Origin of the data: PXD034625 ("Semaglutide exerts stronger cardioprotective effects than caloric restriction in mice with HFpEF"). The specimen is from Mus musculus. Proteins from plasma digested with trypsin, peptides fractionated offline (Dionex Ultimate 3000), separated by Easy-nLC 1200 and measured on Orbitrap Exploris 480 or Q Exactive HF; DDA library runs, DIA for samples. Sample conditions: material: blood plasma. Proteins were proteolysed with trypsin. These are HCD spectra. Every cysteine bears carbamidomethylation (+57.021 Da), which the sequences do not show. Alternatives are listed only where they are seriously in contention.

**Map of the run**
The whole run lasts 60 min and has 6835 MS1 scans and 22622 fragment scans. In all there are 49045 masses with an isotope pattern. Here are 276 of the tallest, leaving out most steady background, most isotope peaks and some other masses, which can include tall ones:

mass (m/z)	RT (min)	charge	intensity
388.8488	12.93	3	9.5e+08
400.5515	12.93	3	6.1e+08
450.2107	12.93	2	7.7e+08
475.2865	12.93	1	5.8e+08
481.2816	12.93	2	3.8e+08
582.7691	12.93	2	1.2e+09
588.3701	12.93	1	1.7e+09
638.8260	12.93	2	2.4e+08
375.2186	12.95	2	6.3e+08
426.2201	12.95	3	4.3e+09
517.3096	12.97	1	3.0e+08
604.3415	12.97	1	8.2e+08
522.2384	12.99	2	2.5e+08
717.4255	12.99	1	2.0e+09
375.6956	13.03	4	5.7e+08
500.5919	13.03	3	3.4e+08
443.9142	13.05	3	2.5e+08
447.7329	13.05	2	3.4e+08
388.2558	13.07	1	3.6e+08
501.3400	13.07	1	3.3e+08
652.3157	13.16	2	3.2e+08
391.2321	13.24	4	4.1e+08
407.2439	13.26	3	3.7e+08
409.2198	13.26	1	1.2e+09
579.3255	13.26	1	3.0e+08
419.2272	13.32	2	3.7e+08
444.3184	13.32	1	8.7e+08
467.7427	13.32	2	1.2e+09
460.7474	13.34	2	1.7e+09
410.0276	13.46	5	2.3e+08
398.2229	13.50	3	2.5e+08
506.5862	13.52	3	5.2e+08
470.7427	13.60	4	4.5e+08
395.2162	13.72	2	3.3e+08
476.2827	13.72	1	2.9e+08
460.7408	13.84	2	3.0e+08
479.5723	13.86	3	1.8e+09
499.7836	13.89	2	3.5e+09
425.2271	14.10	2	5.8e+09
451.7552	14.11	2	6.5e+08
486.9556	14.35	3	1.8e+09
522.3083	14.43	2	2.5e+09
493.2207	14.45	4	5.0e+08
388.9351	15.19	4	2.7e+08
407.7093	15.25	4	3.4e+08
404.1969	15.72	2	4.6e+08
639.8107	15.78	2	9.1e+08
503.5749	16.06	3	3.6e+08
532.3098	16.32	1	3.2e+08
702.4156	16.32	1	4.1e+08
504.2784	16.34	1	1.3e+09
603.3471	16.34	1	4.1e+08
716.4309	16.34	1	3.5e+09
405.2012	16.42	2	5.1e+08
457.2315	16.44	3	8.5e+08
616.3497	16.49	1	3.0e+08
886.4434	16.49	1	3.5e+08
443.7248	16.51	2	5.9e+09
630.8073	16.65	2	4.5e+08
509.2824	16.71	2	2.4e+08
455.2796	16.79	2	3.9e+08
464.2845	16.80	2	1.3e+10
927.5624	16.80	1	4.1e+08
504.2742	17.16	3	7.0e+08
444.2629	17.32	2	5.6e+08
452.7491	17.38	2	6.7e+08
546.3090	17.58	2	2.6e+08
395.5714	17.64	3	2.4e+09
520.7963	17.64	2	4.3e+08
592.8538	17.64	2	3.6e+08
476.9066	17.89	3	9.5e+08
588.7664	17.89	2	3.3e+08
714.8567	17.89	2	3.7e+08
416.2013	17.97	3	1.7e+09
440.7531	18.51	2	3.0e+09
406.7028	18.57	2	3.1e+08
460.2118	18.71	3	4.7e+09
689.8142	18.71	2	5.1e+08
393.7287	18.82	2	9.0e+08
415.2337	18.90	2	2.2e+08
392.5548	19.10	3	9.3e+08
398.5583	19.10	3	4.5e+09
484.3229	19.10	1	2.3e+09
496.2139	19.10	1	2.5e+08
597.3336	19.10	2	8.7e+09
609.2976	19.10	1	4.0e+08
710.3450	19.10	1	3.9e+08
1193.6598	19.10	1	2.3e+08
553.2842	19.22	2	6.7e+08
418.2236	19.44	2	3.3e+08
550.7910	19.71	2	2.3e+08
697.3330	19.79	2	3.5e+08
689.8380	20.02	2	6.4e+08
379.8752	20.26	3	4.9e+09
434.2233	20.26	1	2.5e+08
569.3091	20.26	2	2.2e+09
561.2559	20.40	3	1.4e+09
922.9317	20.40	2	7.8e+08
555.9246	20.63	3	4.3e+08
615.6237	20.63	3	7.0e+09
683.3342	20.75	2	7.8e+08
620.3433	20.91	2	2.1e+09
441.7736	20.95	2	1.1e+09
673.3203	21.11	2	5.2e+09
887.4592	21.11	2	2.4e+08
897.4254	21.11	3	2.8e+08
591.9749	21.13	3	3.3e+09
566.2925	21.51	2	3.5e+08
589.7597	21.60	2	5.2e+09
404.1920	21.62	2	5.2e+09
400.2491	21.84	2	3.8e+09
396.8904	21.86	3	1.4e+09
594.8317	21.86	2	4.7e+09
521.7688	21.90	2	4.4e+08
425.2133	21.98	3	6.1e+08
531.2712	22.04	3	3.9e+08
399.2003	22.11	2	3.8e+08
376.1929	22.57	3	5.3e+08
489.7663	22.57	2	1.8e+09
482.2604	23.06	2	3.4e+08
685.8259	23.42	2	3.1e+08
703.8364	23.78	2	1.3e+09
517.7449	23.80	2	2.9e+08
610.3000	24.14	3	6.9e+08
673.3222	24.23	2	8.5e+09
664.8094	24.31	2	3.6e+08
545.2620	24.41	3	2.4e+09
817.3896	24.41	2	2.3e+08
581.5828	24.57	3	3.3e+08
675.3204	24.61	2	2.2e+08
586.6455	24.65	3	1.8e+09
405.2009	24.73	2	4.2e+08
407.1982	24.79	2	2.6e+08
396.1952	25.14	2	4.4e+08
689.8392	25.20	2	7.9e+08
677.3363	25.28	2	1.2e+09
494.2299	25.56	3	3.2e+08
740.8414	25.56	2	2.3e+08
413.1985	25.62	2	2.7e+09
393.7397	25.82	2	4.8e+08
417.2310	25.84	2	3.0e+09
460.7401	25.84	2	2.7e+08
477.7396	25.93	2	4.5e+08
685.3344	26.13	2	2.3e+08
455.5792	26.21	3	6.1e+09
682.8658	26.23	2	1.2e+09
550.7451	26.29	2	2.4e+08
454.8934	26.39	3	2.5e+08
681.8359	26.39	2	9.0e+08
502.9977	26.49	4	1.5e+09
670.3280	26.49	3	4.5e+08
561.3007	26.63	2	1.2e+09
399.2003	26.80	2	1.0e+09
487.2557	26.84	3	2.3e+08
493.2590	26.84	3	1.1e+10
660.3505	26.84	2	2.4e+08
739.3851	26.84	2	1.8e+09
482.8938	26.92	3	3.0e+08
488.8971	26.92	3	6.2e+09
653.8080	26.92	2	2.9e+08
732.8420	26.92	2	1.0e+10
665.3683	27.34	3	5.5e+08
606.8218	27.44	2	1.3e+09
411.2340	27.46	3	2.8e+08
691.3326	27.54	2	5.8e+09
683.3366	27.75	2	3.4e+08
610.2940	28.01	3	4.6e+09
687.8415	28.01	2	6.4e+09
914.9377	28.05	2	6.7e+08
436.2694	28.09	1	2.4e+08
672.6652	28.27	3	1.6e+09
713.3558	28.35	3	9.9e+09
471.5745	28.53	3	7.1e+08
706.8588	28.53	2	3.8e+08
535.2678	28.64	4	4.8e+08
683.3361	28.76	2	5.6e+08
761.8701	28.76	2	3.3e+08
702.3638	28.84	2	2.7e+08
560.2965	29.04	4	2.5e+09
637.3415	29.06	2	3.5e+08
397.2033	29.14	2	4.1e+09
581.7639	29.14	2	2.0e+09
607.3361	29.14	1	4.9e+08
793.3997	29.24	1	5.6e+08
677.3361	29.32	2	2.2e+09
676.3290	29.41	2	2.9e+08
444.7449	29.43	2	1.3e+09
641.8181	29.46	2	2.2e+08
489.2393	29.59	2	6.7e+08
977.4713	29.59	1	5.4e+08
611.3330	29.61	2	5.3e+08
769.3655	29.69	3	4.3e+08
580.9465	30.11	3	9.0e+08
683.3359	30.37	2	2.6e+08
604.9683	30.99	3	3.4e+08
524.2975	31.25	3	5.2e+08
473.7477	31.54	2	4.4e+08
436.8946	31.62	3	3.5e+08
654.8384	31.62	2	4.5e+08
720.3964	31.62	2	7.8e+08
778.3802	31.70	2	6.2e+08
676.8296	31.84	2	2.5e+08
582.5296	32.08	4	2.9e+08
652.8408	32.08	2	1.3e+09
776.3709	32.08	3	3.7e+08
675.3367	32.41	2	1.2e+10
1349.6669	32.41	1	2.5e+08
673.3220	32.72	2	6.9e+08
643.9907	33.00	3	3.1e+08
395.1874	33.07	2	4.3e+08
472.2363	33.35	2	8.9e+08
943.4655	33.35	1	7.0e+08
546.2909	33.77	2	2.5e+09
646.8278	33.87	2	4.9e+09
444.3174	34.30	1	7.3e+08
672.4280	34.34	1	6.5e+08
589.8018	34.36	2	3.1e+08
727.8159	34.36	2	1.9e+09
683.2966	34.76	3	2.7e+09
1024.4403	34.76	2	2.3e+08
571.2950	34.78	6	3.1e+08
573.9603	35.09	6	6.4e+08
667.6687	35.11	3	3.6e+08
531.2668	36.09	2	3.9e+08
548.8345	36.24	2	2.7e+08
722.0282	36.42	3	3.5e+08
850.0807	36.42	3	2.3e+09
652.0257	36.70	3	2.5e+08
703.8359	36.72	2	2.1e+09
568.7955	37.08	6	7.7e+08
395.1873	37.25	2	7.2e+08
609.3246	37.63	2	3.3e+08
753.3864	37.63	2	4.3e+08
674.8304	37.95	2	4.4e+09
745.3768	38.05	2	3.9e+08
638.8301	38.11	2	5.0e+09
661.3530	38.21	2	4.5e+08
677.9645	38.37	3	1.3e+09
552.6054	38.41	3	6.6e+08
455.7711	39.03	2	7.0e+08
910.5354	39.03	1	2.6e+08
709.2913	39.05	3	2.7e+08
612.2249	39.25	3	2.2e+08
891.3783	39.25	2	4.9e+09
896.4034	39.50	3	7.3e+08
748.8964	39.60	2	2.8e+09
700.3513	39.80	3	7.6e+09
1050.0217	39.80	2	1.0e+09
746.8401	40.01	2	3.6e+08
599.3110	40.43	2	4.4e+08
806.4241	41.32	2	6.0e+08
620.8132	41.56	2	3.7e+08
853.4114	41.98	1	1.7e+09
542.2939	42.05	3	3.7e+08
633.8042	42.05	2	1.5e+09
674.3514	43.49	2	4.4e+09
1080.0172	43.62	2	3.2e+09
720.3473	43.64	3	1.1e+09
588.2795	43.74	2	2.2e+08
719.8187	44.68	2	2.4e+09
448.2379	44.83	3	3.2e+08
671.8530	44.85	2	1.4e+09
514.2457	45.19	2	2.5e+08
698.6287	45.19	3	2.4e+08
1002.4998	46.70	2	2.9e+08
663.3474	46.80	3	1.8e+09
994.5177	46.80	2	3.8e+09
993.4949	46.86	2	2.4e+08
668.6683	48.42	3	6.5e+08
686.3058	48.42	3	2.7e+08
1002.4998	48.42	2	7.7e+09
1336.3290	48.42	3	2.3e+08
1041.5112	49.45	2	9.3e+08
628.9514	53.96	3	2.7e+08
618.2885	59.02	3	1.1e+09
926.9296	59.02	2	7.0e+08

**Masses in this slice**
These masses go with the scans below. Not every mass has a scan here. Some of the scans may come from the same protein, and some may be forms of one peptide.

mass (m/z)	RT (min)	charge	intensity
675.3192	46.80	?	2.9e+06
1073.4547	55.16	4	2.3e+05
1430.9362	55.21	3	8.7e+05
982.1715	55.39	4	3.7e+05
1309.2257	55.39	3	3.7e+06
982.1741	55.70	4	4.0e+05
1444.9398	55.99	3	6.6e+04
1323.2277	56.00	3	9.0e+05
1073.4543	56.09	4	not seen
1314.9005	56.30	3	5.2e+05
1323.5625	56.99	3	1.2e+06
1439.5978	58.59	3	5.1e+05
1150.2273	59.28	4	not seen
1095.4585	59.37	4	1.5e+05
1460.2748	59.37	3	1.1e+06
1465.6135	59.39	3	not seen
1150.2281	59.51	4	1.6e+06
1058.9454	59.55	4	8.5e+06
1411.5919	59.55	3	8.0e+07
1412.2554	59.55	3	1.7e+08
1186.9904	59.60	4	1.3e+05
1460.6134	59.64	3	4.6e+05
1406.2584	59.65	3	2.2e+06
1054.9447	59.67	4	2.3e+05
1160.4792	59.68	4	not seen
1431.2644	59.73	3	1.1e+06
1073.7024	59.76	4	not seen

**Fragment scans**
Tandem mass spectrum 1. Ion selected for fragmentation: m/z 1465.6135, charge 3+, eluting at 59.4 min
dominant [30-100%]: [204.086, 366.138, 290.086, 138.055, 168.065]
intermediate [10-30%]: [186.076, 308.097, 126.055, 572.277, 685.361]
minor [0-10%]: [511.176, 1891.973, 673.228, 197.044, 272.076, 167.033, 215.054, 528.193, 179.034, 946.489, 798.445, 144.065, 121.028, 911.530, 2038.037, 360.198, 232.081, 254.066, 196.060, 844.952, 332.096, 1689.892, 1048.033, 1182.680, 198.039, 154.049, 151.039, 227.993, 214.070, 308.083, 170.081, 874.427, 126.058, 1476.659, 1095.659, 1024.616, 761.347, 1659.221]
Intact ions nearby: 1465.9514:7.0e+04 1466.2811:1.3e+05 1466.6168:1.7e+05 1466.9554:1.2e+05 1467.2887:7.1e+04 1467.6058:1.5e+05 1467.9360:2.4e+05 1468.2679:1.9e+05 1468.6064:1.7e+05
Candidate peptides:
1) YTGNASALLILPDQGR, glycosylated (about 2706 Da of glycan, composition uncertain): high
Ions assigned:
138.06 → oxonium HexNAc fragment
144.07 → oxonium HexNAc fragment
168.07 → oxonium HexNAc-2H2O
186.08 → oxonium HexNAc-H2O
204.09 → oxonium HexNAc
290.09 → oxonium NeuGc-H2O
308.10 → oxonium NeuGc
360.20 → y3
366.14 → oxonium HexHexNAc
528.19 → oxonium Hex2HexNAc
572.28 → y5
685.36 → y6
761.35 → b8-NH3
798.45 → y7
844.95 → Y0²⁺
874.43 → b9-NH3
911.53 → y8
946.49 → Y1²⁺
1024.62 → y9
1048.03 → Y2²⁺
1095.66 → y10
1182.68 → y11
1891.97 → Y1

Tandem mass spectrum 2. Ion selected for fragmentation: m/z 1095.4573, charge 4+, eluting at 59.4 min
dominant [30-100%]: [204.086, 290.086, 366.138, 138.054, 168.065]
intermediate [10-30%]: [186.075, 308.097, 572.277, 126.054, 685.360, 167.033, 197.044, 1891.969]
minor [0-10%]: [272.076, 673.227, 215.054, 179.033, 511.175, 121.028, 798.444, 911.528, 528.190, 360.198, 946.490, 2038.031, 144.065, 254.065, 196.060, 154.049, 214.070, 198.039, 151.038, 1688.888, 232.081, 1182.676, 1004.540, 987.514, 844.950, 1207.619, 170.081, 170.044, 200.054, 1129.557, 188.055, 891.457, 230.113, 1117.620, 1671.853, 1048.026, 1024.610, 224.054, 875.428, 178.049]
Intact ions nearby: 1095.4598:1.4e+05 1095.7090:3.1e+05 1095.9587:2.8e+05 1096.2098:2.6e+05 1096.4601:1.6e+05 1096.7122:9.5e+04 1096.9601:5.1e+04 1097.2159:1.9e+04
Candidate peptides:
1) YTGN(+2689.91)ASALLILPDQGR: high
Ions assigned:
138.05 → oxonium HexNAc fragment
144.07 → oxonium HexNAc fragment
168.07 → oxonium HexNAc-2H2O
186.08 → oxonium HexNAc-H2O
204.09 → oxonium HexNAc
230.11 → int(ASA)
290.09 → oxonium NeuGc-H2O
308.10 → oxonium NeuGc
360.20 → y3
366.14 → oxonium HexHexNAc
528.19 → oxonium Hex2HexNAc
572.28 → y5
685.36 → y6
798.44 → y7
844.95 → Y0²⁺
891.46 → b9
911.53 → y8
946.49 → Y1²⁺
987.51 → b10-NH3
1004.54 → b10
1024.61 → y9
1048.03 → Y2²⁺
1117.62 → b11
1182.68 → y11
1688.89 → Y0
1891.97 → Y1
2038.03 → Y1+Fuc

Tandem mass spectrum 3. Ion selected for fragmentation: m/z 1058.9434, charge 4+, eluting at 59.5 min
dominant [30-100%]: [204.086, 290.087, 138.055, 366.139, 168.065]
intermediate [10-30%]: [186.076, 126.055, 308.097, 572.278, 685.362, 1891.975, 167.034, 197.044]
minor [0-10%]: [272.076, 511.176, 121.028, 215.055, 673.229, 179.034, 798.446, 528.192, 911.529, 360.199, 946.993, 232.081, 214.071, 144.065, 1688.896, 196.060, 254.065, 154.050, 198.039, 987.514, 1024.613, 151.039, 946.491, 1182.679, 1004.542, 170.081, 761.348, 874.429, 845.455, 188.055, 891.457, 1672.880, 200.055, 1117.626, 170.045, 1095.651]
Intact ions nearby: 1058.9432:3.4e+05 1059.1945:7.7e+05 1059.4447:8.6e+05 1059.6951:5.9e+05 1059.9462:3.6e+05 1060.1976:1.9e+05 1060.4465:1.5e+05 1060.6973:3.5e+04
Candidate peptides:
1) YTGN(+2543.85)ASALLILPDQGR: high
Ions assigned:
138.06 → oxonium HexNAc fragment
144.07 → oxonium HexNAc fragment
168.07 → oxonium HexNAc-2H2O
186.08 → oxonium HexNAc-H2O
204.09 → oxonium HexNAc
290.09 → oxonium NeuGc-H2O
308.10 → oxonium NeuGc
360.20 → y3
366.14 → oxonium HexHexNAc
528.19 → oxonium Hex2HexNAc
572.28 → y5
685.36 → y6
761.35 → b8-NH3
798.45 → y7
874.43 → b9-NH3
891.46 → b9
911.53 → y8
946.49 → Y1²⁺
946.99 → Y1²⁺ isotope
987.51 → b10-NH3
1004.54 → b10
1024.61 → y9
1095.65 → y10
1117.63 → b11
1182.68 → y11
1688.90 → Y0
1891.98 → Y1

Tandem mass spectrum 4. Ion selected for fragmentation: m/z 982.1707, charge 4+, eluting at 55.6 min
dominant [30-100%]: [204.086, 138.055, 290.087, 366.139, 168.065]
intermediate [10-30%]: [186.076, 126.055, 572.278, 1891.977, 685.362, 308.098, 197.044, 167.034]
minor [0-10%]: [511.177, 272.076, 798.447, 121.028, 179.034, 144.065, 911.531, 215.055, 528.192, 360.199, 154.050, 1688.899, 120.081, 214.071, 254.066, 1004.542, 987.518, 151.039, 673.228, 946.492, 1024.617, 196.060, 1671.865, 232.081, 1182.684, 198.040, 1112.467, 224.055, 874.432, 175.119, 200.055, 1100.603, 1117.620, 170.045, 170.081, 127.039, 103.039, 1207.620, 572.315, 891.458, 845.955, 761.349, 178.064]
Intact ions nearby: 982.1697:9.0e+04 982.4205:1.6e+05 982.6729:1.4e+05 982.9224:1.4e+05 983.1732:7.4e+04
Candidate peptides:
1) YTGN(+2236.76)ASALLILPDQGR: high
Ions assigned:
138.06 → oxonium HexNAc fragment
144.07 → oxonium HexNAc fragment
168.07 → oxonium HexNAc-2H2O
175.12 → y1
186.08 → oxonium HexNAc-H2O
204.09 → oxonium HexNAc
290.09 → oxonium NeuGc-H2O
308.10 → oxonium NeuGc
360.20 → y3
366.14 → oxonium HexHexNAc
528.19 → oxonium Hex2HexNAc
572.28 → y5
685.36 → y6
761.35 → b8-NH3
798.45 → y7
874.43 → b9-NH3
891.46 → b9
911.53 → y8
946.49 → Y1²⁺
987.52 → b10-NH3
1004.54 → b10
1024.62 → y9
1100.60 → b11-NH3
1117.62 → b11
1182.68 → y11
1688.90 → Y0
1891.98 → Y1

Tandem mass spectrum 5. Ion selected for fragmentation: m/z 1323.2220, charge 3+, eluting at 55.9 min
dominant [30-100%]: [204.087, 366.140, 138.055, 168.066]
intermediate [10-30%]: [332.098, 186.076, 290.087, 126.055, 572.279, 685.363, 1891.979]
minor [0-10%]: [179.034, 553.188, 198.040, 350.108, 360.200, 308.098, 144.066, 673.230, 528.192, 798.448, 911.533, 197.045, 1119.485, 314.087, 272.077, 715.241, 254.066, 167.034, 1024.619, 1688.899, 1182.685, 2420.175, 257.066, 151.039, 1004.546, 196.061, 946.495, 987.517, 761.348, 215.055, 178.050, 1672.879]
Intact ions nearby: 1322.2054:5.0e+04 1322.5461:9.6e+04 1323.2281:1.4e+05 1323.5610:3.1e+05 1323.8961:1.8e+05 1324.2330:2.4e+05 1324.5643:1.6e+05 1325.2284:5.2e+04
Candidate peptides:
1) YTGNASALLILPDQGR carrying about 2278 Da of N-glycan of unsettled composition, taking the precursor as the M+1 isotope peak: high
Ions assigned:
138.06 → oxonium HexNAc fragment
144.07 → oxonium HexNAc fragment
168.07 → oxonium HexNAc-2H2O
186.08 → oxonium HexNAc-H2O
204.09 → oxonium HexNAc
290.09 → oxonium NeuGc-H2O
308.10 → oxonium NeuGc
360.20 → y3
366.14 → oxonium HexHexNAc
528.19 → oxonium Hex2HexNAc
572.28 → y5
685.36 → y6
761.35 → b8-NH3
798.45 → y7
911.53 → y8
946.50 → Y1²⁺
987.52 → b10-NH3
1004.55 → b10
1024.62 → y9
1182.69 → y11
1688.90 → Y0
1891.98 → Y1

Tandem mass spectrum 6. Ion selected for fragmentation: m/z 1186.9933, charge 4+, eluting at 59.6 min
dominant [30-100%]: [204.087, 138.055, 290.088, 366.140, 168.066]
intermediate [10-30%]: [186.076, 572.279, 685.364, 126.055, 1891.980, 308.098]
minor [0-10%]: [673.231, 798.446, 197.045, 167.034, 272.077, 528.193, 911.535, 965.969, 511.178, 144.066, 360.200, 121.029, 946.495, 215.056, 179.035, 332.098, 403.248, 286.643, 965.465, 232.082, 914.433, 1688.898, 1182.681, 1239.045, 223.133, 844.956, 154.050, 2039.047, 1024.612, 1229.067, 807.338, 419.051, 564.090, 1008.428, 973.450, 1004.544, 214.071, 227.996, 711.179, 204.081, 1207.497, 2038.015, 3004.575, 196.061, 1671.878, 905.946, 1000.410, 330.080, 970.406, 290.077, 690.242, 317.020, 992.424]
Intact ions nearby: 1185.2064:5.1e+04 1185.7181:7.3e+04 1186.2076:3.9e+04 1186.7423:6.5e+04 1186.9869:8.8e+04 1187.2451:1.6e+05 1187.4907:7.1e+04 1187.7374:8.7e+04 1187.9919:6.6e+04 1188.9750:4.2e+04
Candidate peptides:
1) YTGN(+3055.04)ASALLILPDQGR selected as M+1: high
Ions assigned:
138.06 → oxonium HexNAc fragment
144.07 → oxonium HexNAc fragment
168.07 → oxonium HexNAc-2H2O
186.08 → oxonium HexNAc-H2O
204.09 → oxonium HexNAc
286.64 → y5²⁺
290.09 → oxonium NeuGc-H2O
308.10 → oxonium NeuGc
360.20 → y3
366.14 → oxonium HexHexNAc
528.19 → oxonium Hex2HexNAc
572.28 → y5
685.36 → y6
798.45 → y7
844.96 → Y0²⁺
911.54 → y8
946.50 → Y1²⁺
1004.54 → b10
1024.61 → y9
1182.68 → y11
1688.90 → Y0
1891.98 → Y1
2038.02 → Y1+Fuc

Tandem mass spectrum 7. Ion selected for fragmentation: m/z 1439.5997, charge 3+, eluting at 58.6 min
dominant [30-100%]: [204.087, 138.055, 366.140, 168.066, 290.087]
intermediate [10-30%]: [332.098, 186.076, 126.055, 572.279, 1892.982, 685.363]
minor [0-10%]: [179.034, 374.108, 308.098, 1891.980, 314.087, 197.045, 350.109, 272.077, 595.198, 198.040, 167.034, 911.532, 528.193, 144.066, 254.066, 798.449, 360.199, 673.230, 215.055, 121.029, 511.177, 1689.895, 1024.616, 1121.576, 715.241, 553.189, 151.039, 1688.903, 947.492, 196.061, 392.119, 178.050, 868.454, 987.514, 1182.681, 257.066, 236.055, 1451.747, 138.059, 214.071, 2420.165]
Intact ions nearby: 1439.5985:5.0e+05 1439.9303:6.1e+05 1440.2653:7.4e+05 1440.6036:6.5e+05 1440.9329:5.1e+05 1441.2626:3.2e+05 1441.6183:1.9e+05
Candidate peptides:
1) YTGNASALLILPDQGR, glycosylated (about 2627 Da of glycan, composition uncertain), taking the precursor as the M+1 isotope peak: high
Ions assigned:
138.06 → oxonium HexNAc fragment
144.07 → oxonium HexNAc fragment
168.07 → oxonium HexNAc-2H2O
186.08 → oxonium HexNAc-H2O
204.09 → oxonium HexNAc
290.09 → oxonium NeuGc-H2O
308.10 → oxonium NeuGc
360.20 → y3
366.14 → oxonium HexHexNAc
528.19 → oxonium Hex2HexNAc
572.28 → y5
685.36 → y6
798.45 → y7
911.53 → y8
987.51 → b10-NH3
1024.62 → y9
1182.68 → y11
1688.90 → Y0
1689.90 → Y0 isotope
1891.98 → Y1
1892.98 → Y1 isotope

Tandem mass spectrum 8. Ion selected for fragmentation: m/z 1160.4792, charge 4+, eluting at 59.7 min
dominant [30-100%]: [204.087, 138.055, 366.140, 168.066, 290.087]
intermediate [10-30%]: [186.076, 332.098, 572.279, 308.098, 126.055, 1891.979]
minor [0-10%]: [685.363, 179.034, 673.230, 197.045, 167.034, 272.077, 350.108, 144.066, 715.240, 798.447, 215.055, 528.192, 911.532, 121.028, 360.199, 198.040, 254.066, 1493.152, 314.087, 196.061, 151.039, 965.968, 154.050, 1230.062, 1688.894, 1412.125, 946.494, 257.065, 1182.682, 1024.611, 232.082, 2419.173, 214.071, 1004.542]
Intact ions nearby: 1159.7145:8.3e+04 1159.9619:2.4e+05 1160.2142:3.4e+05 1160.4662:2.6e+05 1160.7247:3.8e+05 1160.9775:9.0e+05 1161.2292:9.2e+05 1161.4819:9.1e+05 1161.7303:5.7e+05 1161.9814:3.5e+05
Candidate peptides:
1) YTGN(+2950.01)ASALLILPDQGR: high
Ions assigned:
138.06 → oxonium HexNAc fragment
144.07 → oxonium HexNAc fragment
168.07 → oxonium HexNAc-2H2O
186.08 → oxonium HexNAc-H2O
204.09 → oxonium HexNAc
290.09 → oxonium NeuGc-H2O
308.10 → oxonium NeuGc
360.20 → y3
366.14 → oxonium HexHexNAc
528.19 → oxonium Hex2HexNAc
572.28 → y5
685.36 → y6
798.45 → y7
911.53 → y8
946.49 → Y1²⁺
1004.54 → b10
1024.61 → y9
1182.68 → y11
1688.89 → Y0
1891.98 → Y1
2419.17 → Y4

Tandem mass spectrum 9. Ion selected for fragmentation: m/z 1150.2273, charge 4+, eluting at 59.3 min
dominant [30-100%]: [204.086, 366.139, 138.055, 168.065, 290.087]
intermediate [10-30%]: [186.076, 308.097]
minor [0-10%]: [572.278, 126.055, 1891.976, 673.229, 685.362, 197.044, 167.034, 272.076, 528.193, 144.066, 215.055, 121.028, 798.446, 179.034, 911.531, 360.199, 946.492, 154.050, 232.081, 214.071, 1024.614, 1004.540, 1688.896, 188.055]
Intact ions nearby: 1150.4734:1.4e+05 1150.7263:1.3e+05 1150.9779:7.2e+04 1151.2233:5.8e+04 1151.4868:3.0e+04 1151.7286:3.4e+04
Candidate peptides:
1) YTGN(+2908.98)ASALLILPDQGR: high
Ions assigned:
138.06 → oxonium HexNAc fragment
144.07 → oxonium HexNAc fragment
168.07 → oxonium HexNAc-2H2O
186.08 → oxonium HexNAc-H2O
204.09 → oxonium HexNAc
290.09 → oxonium NeuGc-H2O
308.10 → oxonium NeuGc
360.20 → y3
366.14 → oxonium HexHexNAc
528.19 → oxonium Hex2HexNAc
572.28 → y5
685.36 → y6
798.45 → y7
911.53 → y8
946.49 → Y1²⁺
1004.54 → b10
1024.61 → y9
1688.90 → Y0
1891.98 → Y1

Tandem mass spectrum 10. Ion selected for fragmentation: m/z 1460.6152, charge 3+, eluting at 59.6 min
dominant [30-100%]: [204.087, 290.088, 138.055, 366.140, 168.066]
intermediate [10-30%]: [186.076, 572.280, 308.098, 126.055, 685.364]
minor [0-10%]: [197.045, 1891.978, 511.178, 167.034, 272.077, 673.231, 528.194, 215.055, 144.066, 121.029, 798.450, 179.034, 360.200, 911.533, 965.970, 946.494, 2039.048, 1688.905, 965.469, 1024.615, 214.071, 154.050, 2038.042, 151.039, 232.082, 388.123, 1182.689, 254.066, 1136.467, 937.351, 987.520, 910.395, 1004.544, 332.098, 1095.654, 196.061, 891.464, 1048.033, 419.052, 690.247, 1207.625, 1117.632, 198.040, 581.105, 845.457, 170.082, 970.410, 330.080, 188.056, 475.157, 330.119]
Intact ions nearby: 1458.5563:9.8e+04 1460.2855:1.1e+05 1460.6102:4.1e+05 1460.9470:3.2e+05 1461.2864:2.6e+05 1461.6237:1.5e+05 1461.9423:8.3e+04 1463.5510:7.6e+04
Candidate peptides:
1) YTGN(+2689.91)ASALLILPDQGR selected as M+1: high
Ions assigned:
138.06 → oxonium HexNAc fragment
144.07 → oxonium HexNAc fragment
168.07 → oxonium HexNAc-2H2O
186.08 → oxonium HexNAc-H2O
204.09 → oxonium HexNAc
290.09 → oxonium NeuGc-H2O
308.10 → oxonium NeuGc
360.20 → y3
366.14 → oxonium HexHexNAc
528.19 → oxonium Hex2HexNAc
572.28 → y5
685.36 → y6
798.45 → y7
891.46 → b9
911.53 → y8
946.49 → Y1²⁺
987.52 → b10-NH3
1004.54 → b10
1024.62 → y9
1048.03 → Y2²⁺
1095.65 → y10
1117.63 → b11
1182.69 → y11
1688.91 → Y0
1891.98 → Y1
2038.04 → Y1+Fuc
2039.05 → Y1+Fuc isotope

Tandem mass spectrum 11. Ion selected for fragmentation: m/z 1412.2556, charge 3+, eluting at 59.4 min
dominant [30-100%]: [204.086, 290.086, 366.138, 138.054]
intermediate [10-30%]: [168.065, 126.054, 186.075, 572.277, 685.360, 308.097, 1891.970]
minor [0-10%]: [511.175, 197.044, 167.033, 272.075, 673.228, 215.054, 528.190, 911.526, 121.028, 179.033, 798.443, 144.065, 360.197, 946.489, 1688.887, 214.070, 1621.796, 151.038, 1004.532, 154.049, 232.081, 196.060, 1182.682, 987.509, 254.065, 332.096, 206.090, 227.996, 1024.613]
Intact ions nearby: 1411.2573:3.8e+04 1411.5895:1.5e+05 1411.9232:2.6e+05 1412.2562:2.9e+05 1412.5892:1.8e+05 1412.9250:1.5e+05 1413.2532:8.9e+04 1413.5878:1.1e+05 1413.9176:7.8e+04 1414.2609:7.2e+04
Candidate peptides:
1) YTGN(+2543.85)ASALLILPDQGR selected as M+2: high
Ions assigned:
138.05 → oxonium HexNAc fragment
144.07 → oxonium HexNAc fragment
168.07 → oxonium HexNAc-2H2O
186.08 → oxonium HexNAc-H2O
204.09 → oxonium HexNAc
290.09 → oxonium NeuGc-H2O
308.10 → oxonium NeuGc
360.20 → y3
366.14 → oxonium HexHexNAc
528.19 → oxonium Hex2HexNAc
572.28 → y5
685.36 → y6
798.44 → y7
911.53 → y8
946.49 → Y1²⁺
987.51 → b10-NH3
1004.53 → b10
1024.61 → y9
1182.68 → y11
1688.89 → Y0
1891.97 → Y1

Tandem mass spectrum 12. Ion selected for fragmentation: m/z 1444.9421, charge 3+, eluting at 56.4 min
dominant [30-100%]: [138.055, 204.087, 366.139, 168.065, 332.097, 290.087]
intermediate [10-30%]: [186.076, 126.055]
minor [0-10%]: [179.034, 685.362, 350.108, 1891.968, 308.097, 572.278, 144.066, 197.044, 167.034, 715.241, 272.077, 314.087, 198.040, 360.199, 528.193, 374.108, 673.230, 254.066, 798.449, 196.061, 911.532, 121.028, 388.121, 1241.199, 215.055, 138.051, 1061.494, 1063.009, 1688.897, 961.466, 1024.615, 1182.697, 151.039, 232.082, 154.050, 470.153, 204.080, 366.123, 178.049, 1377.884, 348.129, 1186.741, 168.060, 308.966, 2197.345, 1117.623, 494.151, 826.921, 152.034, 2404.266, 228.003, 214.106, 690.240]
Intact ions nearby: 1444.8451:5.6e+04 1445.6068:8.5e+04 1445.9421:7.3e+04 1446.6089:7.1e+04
Candidate peptides:
1) YTGN(+2642.92)ASALLILPDQGR selected as M+1: high
Ions assigned:
138.06 → oxonium HexNAc fragment
144.07 → oxonium HexNAc fragment
168.07 → oxonium HexNAc-2H2O
186.08 → oxonium HexNAc-H2O
204.09 → oxonium HexNAc
290.09 → oxonium NeuGc-H2O
308.10 → oxonium NeuGc
360.20 → y3
366.14 → oxonium HexHexNAc
528.19 → oxonium Hex2HexNAc
572.28 → y5
685.36 → y6
798.45 → y7
911.53 → y8
1024.62 → y9
1117.62 → b11
1688.90 → Y0
1891.97 → Y1

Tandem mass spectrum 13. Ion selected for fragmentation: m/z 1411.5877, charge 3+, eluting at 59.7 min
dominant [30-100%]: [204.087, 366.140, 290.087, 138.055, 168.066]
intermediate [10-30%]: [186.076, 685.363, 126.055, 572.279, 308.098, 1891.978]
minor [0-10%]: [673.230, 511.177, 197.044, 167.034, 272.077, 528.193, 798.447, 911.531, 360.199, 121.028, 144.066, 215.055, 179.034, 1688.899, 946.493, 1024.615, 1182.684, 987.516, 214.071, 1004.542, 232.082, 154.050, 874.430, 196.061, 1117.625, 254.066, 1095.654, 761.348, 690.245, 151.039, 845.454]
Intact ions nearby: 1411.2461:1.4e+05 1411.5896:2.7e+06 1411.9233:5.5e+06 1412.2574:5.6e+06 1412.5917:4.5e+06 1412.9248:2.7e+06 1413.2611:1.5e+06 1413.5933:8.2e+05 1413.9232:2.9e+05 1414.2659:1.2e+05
Candidate peptides:
1) YTGN(+2543.85)ASALLILPDQGR: high
Ions assigned:
138.06 → oxonium HexNAc fragment
144.07 → oxonium HexNAc fragment
168.07 → oxonium HexNAc-2H2O
186.08 → oxonium HexNAc-H2O
204.09 → oxonium HexNAc
290.09 → oxonium NeuGc-H2O
308.10 → oxonium NeuGc
360.20 → y3
366.14 → oxonium HexHexNAc
528.19 → oxonium Hex2HexNAc
572.28 → y5
685.36 → y6
761.35 → b8-NH3
798.45 → y7
874.43 → b9-NH3
911.53 → y8
946.49 → Y1²⁺
987.52 → b10-NH3
1004.54 → b10
1024.62 → y9
1095.65 → y10
1117.63 → b11
1182.68 → y11
1688.90 → Y0
1891.98 → Y1

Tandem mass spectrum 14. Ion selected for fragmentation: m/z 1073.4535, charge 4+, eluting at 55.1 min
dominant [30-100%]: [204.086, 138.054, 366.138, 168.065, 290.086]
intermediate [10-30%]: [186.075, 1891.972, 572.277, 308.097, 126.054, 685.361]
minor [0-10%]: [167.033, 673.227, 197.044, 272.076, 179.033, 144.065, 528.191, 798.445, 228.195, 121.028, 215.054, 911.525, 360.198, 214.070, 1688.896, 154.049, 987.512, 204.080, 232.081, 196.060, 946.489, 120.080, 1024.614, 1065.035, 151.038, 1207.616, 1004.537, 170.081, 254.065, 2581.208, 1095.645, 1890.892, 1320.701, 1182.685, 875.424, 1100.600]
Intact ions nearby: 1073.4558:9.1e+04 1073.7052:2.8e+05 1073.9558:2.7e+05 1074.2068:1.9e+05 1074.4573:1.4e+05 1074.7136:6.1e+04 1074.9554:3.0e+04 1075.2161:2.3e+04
Candidate peptides:
1) YTGN(+2601.89)ASALLILPDQGR: high
Ions assigned:
138.05 → oxonium HexNAc fragment
144.07 → oxonium HexNAc fragment
168.07 → oxonium HexNAc-2H2O
186.08 → oxonium HexNAc-H2O
204.09 → oxonium HexNAc
290.09 → oxonium NeuGc-H2O
308.10 → oxonium NeuGc
360.20 → y3
366.14 → oxonium HexHexNAc
528.19 → oxonium Hex2HexNAc
572.28 → y5
685.36 → y6
798.45 → y7
911.53 → y8
946.49 → Y1²⁺
987.51 → b10-NH3
1004.54 → b10
1024.61 → y9
1095.65 → y10
1100.60 → b11-NH3
1182.69 → y11
1688.90 → Y0
1891.97 → Y1
2581.21 → Y5

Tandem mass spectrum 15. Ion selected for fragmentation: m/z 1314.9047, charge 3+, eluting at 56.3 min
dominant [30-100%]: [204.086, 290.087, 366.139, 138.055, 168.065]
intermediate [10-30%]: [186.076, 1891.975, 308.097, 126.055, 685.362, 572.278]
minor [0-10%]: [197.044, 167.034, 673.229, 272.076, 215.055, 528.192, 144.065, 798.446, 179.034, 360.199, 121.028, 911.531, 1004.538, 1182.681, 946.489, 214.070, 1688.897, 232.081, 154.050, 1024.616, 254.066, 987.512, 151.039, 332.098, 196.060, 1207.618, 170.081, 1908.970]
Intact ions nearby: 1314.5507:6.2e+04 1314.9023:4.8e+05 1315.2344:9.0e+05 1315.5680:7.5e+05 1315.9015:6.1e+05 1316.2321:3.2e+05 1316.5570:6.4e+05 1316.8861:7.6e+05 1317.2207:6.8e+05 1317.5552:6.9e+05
Candidate peptides:
1) YTGN(+2253.78)ASALLILPDQGR: high
Ions assigned:
138.06 → oxonium HexNAc fragment
144.07 → oxonium HexNAc fragment
168.07 → oxonium HexNAc-2H2O
186.08 → oxonium HexNAc-H2O
204.09 → oxonium HexNAc
290.09 → oxonium NeuGc-H2O
308.10 → oxonium NeuGc
360.20 → y3
366.14 → oxonium HexHexNAc
528.19 → oxonium Hex2HexNAc
572.28 → y5
685.36 → y6
798.45 → y7
911.53 → y8
946.49 → Y1²⁺
987.51 → b10-NH3
1004.54 → b10
1024.62 → y9
1182.68 → y11
1688.90 → Y0
1891.98 → Y1

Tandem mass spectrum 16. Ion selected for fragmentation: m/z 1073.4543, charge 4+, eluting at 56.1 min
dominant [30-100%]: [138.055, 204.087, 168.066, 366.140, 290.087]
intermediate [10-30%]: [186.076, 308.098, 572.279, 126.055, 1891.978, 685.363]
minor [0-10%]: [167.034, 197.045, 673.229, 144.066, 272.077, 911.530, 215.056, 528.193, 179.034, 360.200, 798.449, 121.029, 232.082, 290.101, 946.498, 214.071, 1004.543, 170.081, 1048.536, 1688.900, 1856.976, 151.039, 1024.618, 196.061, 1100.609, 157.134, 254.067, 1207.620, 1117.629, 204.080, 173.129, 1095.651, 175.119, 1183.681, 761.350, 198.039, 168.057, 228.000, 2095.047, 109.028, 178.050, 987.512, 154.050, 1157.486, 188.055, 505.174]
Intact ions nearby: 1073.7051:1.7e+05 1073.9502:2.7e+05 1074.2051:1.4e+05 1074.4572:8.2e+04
Candidate peptides:
1) YTGN(+2601.89)ASALLILPDQGR: high
Ions assigned:
138.06 → oxonium HexNAc fragment
144.07 → oxonium HexNAc fragment
168.07 → oxonium HexNAc-2H2O
175.12 → y1
186.08 → oxonium HexNAc-H2O
204.09 → oxonium HexNAc
290.09 → oxonium NeuGc-H2O
308.10 → oxonium NeuGc
360.20 → y3
366.14 → oxonium HexHexNAc
528.19 → oxonium Hex2HexNAc
572.28 → y5
685.36 → y6
761.35 → b8-NH3
798.45 → y7
911.53 → y8
946.50 → Y1²⁺
987.51 → b10-NH3
1004.54 → b10
1024.62 → y9
1095.65 → y10
1100.61 → b11-NH3
1117.63 → b11
1688.90 → Y0
1891.98 → Y1
2095.05 → Y2

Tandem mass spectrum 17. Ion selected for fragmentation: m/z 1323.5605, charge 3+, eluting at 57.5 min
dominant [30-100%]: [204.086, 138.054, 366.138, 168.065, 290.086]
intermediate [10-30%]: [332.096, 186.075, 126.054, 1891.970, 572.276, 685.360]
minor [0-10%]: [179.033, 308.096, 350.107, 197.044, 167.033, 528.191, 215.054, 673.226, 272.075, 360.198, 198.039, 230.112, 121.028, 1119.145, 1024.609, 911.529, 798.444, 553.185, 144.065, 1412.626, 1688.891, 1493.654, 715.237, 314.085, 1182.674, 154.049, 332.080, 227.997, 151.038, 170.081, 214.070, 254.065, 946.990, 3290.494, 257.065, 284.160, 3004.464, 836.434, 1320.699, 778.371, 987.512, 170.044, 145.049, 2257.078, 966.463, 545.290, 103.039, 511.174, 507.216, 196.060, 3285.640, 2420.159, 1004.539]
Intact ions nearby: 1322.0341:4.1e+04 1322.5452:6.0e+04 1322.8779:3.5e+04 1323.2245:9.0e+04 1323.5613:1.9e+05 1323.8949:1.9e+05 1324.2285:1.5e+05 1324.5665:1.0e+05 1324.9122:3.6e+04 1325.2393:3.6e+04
Candidate peptides:
1) YTGN(+2277.79)ASALLILPDQGR selected as M+2: high
Ions assigned:
138.05 → oxonium HexNAc fragment
144.07 → oxonium HexNAc fragment
168.07 → oxonium HexNAc-2H2O
186.08 → oxonium HexNAc-H2O
204.09 → oxonium HexNAc
230.11 → int(ASA)
290.09 → oxonium NeuGc-H2O
308.10 → oxonium NeuGc
360.20 → y3
366.14 → oxonium HexHexNAc
507.22 → b5
528.19 → oxonium Hex2HexNAc
572.28 → y5
685.36 → y6
778.37 → b8
798.44 → y7
911.53 → y8
987.51 → b10-NH3
1004.54 → b10
1024.61 → y9
1182.67 → y11
1688.89 → Y0
1891.97 → Y1
2257.08 → Y3

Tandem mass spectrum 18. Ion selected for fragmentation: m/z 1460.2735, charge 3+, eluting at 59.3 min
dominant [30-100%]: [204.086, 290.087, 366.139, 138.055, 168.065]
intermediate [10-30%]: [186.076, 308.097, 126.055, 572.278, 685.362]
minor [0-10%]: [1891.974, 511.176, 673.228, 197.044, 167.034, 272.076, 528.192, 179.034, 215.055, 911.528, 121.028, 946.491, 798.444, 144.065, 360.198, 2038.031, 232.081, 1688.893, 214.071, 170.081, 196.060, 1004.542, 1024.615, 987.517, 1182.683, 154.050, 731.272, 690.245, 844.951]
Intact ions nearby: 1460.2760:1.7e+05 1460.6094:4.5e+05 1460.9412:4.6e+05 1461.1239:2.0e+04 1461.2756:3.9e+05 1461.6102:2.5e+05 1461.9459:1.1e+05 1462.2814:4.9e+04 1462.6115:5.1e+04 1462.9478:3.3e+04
Candidate peptides:
1) YTGN(+2689.91)ASALLILPDQGR: high
Ions assigned:
138.06 → oxonium HexNAc fragment
144.07 → oxonium HexNAc fragment
168.07 → oxonium HexNAc-2H2O
186.08 → oxonium HexNAc-H2O
204.09 → oxonium HexNAc
290.09 → oxonium NeuGc-H2O
308.10 → oxonium NeuGc
360.20 → y3
366.14 → oxonium HexHexNAc
528.19 → oxonium Hex2HexNAc
572.28 → y5
685.36 → y6
798.44 → y7
844.95 → Y0²⁺
911.53 → y8
946.49 → Y1²⁺
987.52 → b10-NH3
1004.54 → b10
1024.62 → y9
1182.68 → y11
1688.89 → Y0
1891.97 → Y1
2038.03 → Y1+Fuc

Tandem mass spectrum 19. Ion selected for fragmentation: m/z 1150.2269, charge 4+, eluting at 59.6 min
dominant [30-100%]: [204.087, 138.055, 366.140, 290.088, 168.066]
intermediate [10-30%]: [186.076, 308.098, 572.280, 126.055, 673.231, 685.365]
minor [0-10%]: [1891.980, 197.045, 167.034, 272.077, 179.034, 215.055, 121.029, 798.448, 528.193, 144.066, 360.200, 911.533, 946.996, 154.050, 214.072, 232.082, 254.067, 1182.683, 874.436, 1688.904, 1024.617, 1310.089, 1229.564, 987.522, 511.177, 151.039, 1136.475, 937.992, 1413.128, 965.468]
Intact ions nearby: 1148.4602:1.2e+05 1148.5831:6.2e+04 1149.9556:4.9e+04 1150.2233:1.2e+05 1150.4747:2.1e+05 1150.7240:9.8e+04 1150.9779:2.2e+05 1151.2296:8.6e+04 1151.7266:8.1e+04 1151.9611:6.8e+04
Candidate peptides:
1) YTGN(+2908.98)ASALLILPDQGR: high
Ions assigned:
138.06 → oxonium HexNAc fragment
144.07 → oxonium HexNAc fragment
168.07 → oxonium HexNAc-2H2O
186.08 → oxonium HexNAc-H2O
204.09 → oxonium HexNAc
290.09 → oxonium NeuGc-H2O
308.10 → oxonium NeuGc
360.20 → y3
366.14 → oxonium HexHexNAc
528.19 → oxonium Hex2HexNAc
572.28 → y5
685.37 → y6
798.45 → y7
874.44 → b9-NH3
911.53 → y8
987.52 → b10-NH3
1024.62 → y9
1182.68 → y11
1688.90 → Y0
1891.98 → Y1

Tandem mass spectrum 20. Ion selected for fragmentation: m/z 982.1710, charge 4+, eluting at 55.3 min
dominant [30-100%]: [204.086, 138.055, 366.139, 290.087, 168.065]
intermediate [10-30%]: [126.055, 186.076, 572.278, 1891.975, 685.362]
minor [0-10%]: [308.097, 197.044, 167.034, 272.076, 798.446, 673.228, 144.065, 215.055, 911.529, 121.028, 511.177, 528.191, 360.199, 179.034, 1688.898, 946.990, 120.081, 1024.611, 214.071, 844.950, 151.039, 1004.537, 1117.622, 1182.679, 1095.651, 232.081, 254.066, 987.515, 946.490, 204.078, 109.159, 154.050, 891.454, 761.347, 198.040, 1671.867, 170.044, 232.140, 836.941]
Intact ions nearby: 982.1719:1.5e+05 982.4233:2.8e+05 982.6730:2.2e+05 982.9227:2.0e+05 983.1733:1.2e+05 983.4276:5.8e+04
Candidate peptides:
1) YTGN(+2236.76)ASALLILPDQGR: high
Ions assigned:
138.06 → oxonium HexNAc fragment
144.07 → oxonium HexNAc fragment
168.07 → oxonium HexNAc-2H2O
186.08 → oxonium HexNAc-H2O
204.09 → oxonium HexNAc
232.14 → y2
290.09 → oxonium NeuGc-H2O
308.10 → oxonium NeuGc
360.20 → y3
366.14 → oxonium HexHexNAc
528.19 → oxonium Hex2HexNAc
572.28 → y5
685.36 → y6
761.35 → b8-NH3
798.45 → y7
844.95 → Y0²⁺
891.45 → b9
911.53 → y8
946.49 → Y1²⁺
946.99 → Y1²⁺ isotope
987.52 → b10-NH3
1004.54 → b10
1024.61 → y9
1095.65 → y10
1117.62 → b11
1182.68 → y11
1688.90 → Y0
1891.98 → Y1

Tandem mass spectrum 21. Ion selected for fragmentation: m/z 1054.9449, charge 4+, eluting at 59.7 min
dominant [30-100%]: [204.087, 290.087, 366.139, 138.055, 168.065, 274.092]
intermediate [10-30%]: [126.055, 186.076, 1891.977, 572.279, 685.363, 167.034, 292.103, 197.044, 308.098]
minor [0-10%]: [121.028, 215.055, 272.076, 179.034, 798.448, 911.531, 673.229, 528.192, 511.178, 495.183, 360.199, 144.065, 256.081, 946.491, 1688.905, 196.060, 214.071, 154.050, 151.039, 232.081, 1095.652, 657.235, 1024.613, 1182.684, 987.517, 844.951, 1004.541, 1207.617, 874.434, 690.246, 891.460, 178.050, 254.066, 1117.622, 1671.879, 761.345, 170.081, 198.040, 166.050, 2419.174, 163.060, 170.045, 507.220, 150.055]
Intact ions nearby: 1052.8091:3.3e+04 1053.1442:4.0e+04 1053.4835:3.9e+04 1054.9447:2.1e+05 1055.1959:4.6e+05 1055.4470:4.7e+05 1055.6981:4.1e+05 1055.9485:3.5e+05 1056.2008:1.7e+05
Candidate peptides:
1) YTGN(+2527.86)ASALLILPDQGR: high
Ions assigned:
138.06 → oxonium HexNAc fragment
144.07 → oxonium HexNAc fragment
168.07 → oxonium HexNAc-2H2O
186.08 → oxonium HexNAc-H2O
204.09 → oxonium HexNAc
274.09 → oxonium NeuAc-H2O
290.09 → oxonium NeuGc-H2O
292.10 → oxonium NeuAc
308.10 → oxonium NeuGc
360.20 → y3
366.14 → oxonium HexHexNAc
507.22 → b5
528.19 → oxonium Hex2HexNAc
572.28 → y5
657.24 → oxonium HexHexNAcNeuAc
685.36 → y6
761.35 → b8-NH3
798.45 → y7
844.95 → Y0²⁺
874.43 → b9-NH3
891.46 → b9
911.53 → y8
946.49 → Y1²⁺
987.52 → b10-NH3
1004.54 → b10
1024.61 → y9
1095.65 → y10
1117.62 → b11
1182.68 → y11
1688.91 → Y0
1891.98 → Y1
2419.17 → Y4

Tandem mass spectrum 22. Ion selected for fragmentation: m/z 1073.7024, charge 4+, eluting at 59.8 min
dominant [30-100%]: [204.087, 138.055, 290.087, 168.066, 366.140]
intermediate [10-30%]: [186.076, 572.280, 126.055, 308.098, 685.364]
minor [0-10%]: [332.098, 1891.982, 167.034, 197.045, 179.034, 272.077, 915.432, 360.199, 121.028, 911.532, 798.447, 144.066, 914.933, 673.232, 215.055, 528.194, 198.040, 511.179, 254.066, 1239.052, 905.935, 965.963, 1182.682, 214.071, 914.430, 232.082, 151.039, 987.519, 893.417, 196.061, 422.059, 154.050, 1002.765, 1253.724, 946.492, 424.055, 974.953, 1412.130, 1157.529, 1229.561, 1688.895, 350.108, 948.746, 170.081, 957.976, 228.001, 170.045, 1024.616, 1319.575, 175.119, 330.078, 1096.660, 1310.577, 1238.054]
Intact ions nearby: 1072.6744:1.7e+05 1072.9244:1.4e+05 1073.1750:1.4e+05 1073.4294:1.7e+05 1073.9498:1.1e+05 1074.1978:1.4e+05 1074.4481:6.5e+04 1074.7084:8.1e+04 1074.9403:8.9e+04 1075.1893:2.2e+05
Candidate peptides:
1) YTGN(+2601.89)ASALLILPDQGR selected as M+1: high
Ions assigned:
138.06 → oxonium HexNAc fragment
144.07 → oxonium HexNAc fragment
168.07 → oxonium HexNAc-2H2O
175.12 → y1
186.08 → oxonium HexNAc-H2O
204.09 → oxonium HexNAc
290.09 → oxonium NeuGc-H2O
308.10 → oxonium NeuGc
360.20 → y3
366.14 → oxonium HexHexNAc
528.19 → oxonium Hex2HexNAc
572.28 → y5
685.36 → y6
798.45 → y7
911.53 → y8
946.49 → Y1²⁺
987.52 → b10-NH3
1024.62 → y9
1182.68 → y11
1253.72 → y12
1688.90 → Y0
1891.98 → Y1

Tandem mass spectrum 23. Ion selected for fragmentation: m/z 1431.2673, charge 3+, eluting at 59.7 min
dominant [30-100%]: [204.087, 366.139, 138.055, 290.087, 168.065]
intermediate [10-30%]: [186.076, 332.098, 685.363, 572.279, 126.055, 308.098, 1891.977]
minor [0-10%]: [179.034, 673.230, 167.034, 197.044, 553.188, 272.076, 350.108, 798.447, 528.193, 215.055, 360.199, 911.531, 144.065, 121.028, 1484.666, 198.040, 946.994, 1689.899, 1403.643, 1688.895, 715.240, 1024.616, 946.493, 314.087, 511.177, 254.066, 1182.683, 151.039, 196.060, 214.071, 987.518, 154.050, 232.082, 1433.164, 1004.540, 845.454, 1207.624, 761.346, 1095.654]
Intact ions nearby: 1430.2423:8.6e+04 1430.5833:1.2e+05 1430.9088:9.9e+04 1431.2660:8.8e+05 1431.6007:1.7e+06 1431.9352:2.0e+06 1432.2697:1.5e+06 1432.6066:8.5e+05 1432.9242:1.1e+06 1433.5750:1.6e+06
Candidate peptides:
1) YTGN(+2601.89)ASALLILPDQGR selected as M+1: high
Ions assigned:
138.06 → oxonium HexNAc fragment
144.07 → oxonium HexNAc fragment
168.07 → oxonium HexNAc-2H2O
186.08 → oxonium HexNAc-H2O
204.09 → oxonium HexNAc
290.09 → oxonium NeuGc-H2O
308.10 → oxonium NeuGc
360.20 → y3
366.14 → oxonium HexHexNAc
528.19 → oxonium Hex2HexNAc
572.28 → y5
685.36 → y6
761.35 → b8-NH3
798.45 → y7
911.53 → y8
946.49 → Y1²⁺
946.99 → Y1²⁺ isotope
987.52 → b10-NH3
1004.54 → b10
1024.62 → y9
1095.65 → y10
1182.68 → y11
1688.90 → Y0
1689.90 → Y0 isotope
1891.98 → Y1

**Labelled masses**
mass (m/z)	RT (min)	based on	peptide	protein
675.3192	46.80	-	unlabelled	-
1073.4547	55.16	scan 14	YTGN(+2601.89)ASALLILPDQGR	Serpina3k
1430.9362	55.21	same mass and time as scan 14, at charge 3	YTGN(+2601.89)ASALLILPDQGR	Serpina3k
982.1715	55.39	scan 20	YTGN(+2236.76)ASALLILPDQGR	Serpina3k
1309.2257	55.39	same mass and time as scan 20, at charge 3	YTGN(+2236.76)ASALLILPDQGR	Serpina3k
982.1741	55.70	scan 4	YTGN(+2236.76)ASALLILPDQGR	Serpina3k
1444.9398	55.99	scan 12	YTGN(+2642.92)ASALLILPDQGR selected as M+1	Serpina3k
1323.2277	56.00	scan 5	YTGNASALLILPDQGR carrying about 2278 Da of N-glycan of unsettled composition, taking the precursor as the M+1 isotope peak	Serpina3k
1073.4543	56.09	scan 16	YTGN(+2601.89)ASALLILPDQGR	Serpina3k
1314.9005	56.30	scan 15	YTGN(+2253.78)ASALLILPDQGR	Serpina3k
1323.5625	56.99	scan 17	YTGN(+2277.79)ASALLILPDQGR selected as M+2	Serpina3k
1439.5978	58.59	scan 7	YTGNASALLILPDQGR with an N-glycan of about 2627 Da, composition not settled, taking the precursor as the M+1 isotope peak	Serpina3k
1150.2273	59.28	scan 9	YTGN(+2908.98)ASALLILPDQGR	Serpina3k
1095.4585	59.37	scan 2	YTGN(+2689.91)ASALLILPDQGR	Serpina3k
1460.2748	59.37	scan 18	YTGN(+2689.91)ASALLILPDQGR	Serpina3k
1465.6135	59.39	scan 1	YTGNASALLILPDQGR with an N-glycan of about 2706 Da, composition not settled	Serpina3k
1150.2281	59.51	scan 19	YTGN(+2908.98)ASALLILPDQGR	Serpina3k
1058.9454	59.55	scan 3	YTGN(+2543.85)ASALLILPDQGR	Serpina3k
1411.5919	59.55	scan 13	YTGN(+2543.85)ASALLILPDQGR	Serpina3k
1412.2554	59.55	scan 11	YTGN(+2543.85)ASALLILPDQGR selected as M+2	Serpina3k
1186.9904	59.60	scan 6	YTGN(+3055.04)ASALLILPDQGR selected as M+1	Serpina3k
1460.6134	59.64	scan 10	YTGN(+2689.91)ASALLILPDQGR selected as M+1	Serpina3k
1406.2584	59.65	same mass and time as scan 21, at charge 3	YTGN(+2527.86)ASALLILPDQGR	Serpina3k
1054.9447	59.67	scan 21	YTGN(+2527.86)ASALLILPDQGR	Serpina3k
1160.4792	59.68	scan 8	YTGN(+2950.01)ASALLILPDQGR	Serpina3k
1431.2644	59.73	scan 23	YTGN(+2601.89)ASALLILPDQGR selected as M+1	Serpina3k
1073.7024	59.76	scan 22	YTGN(+2601.89)ASALLILPDQGR selected as M+1	Serpina3k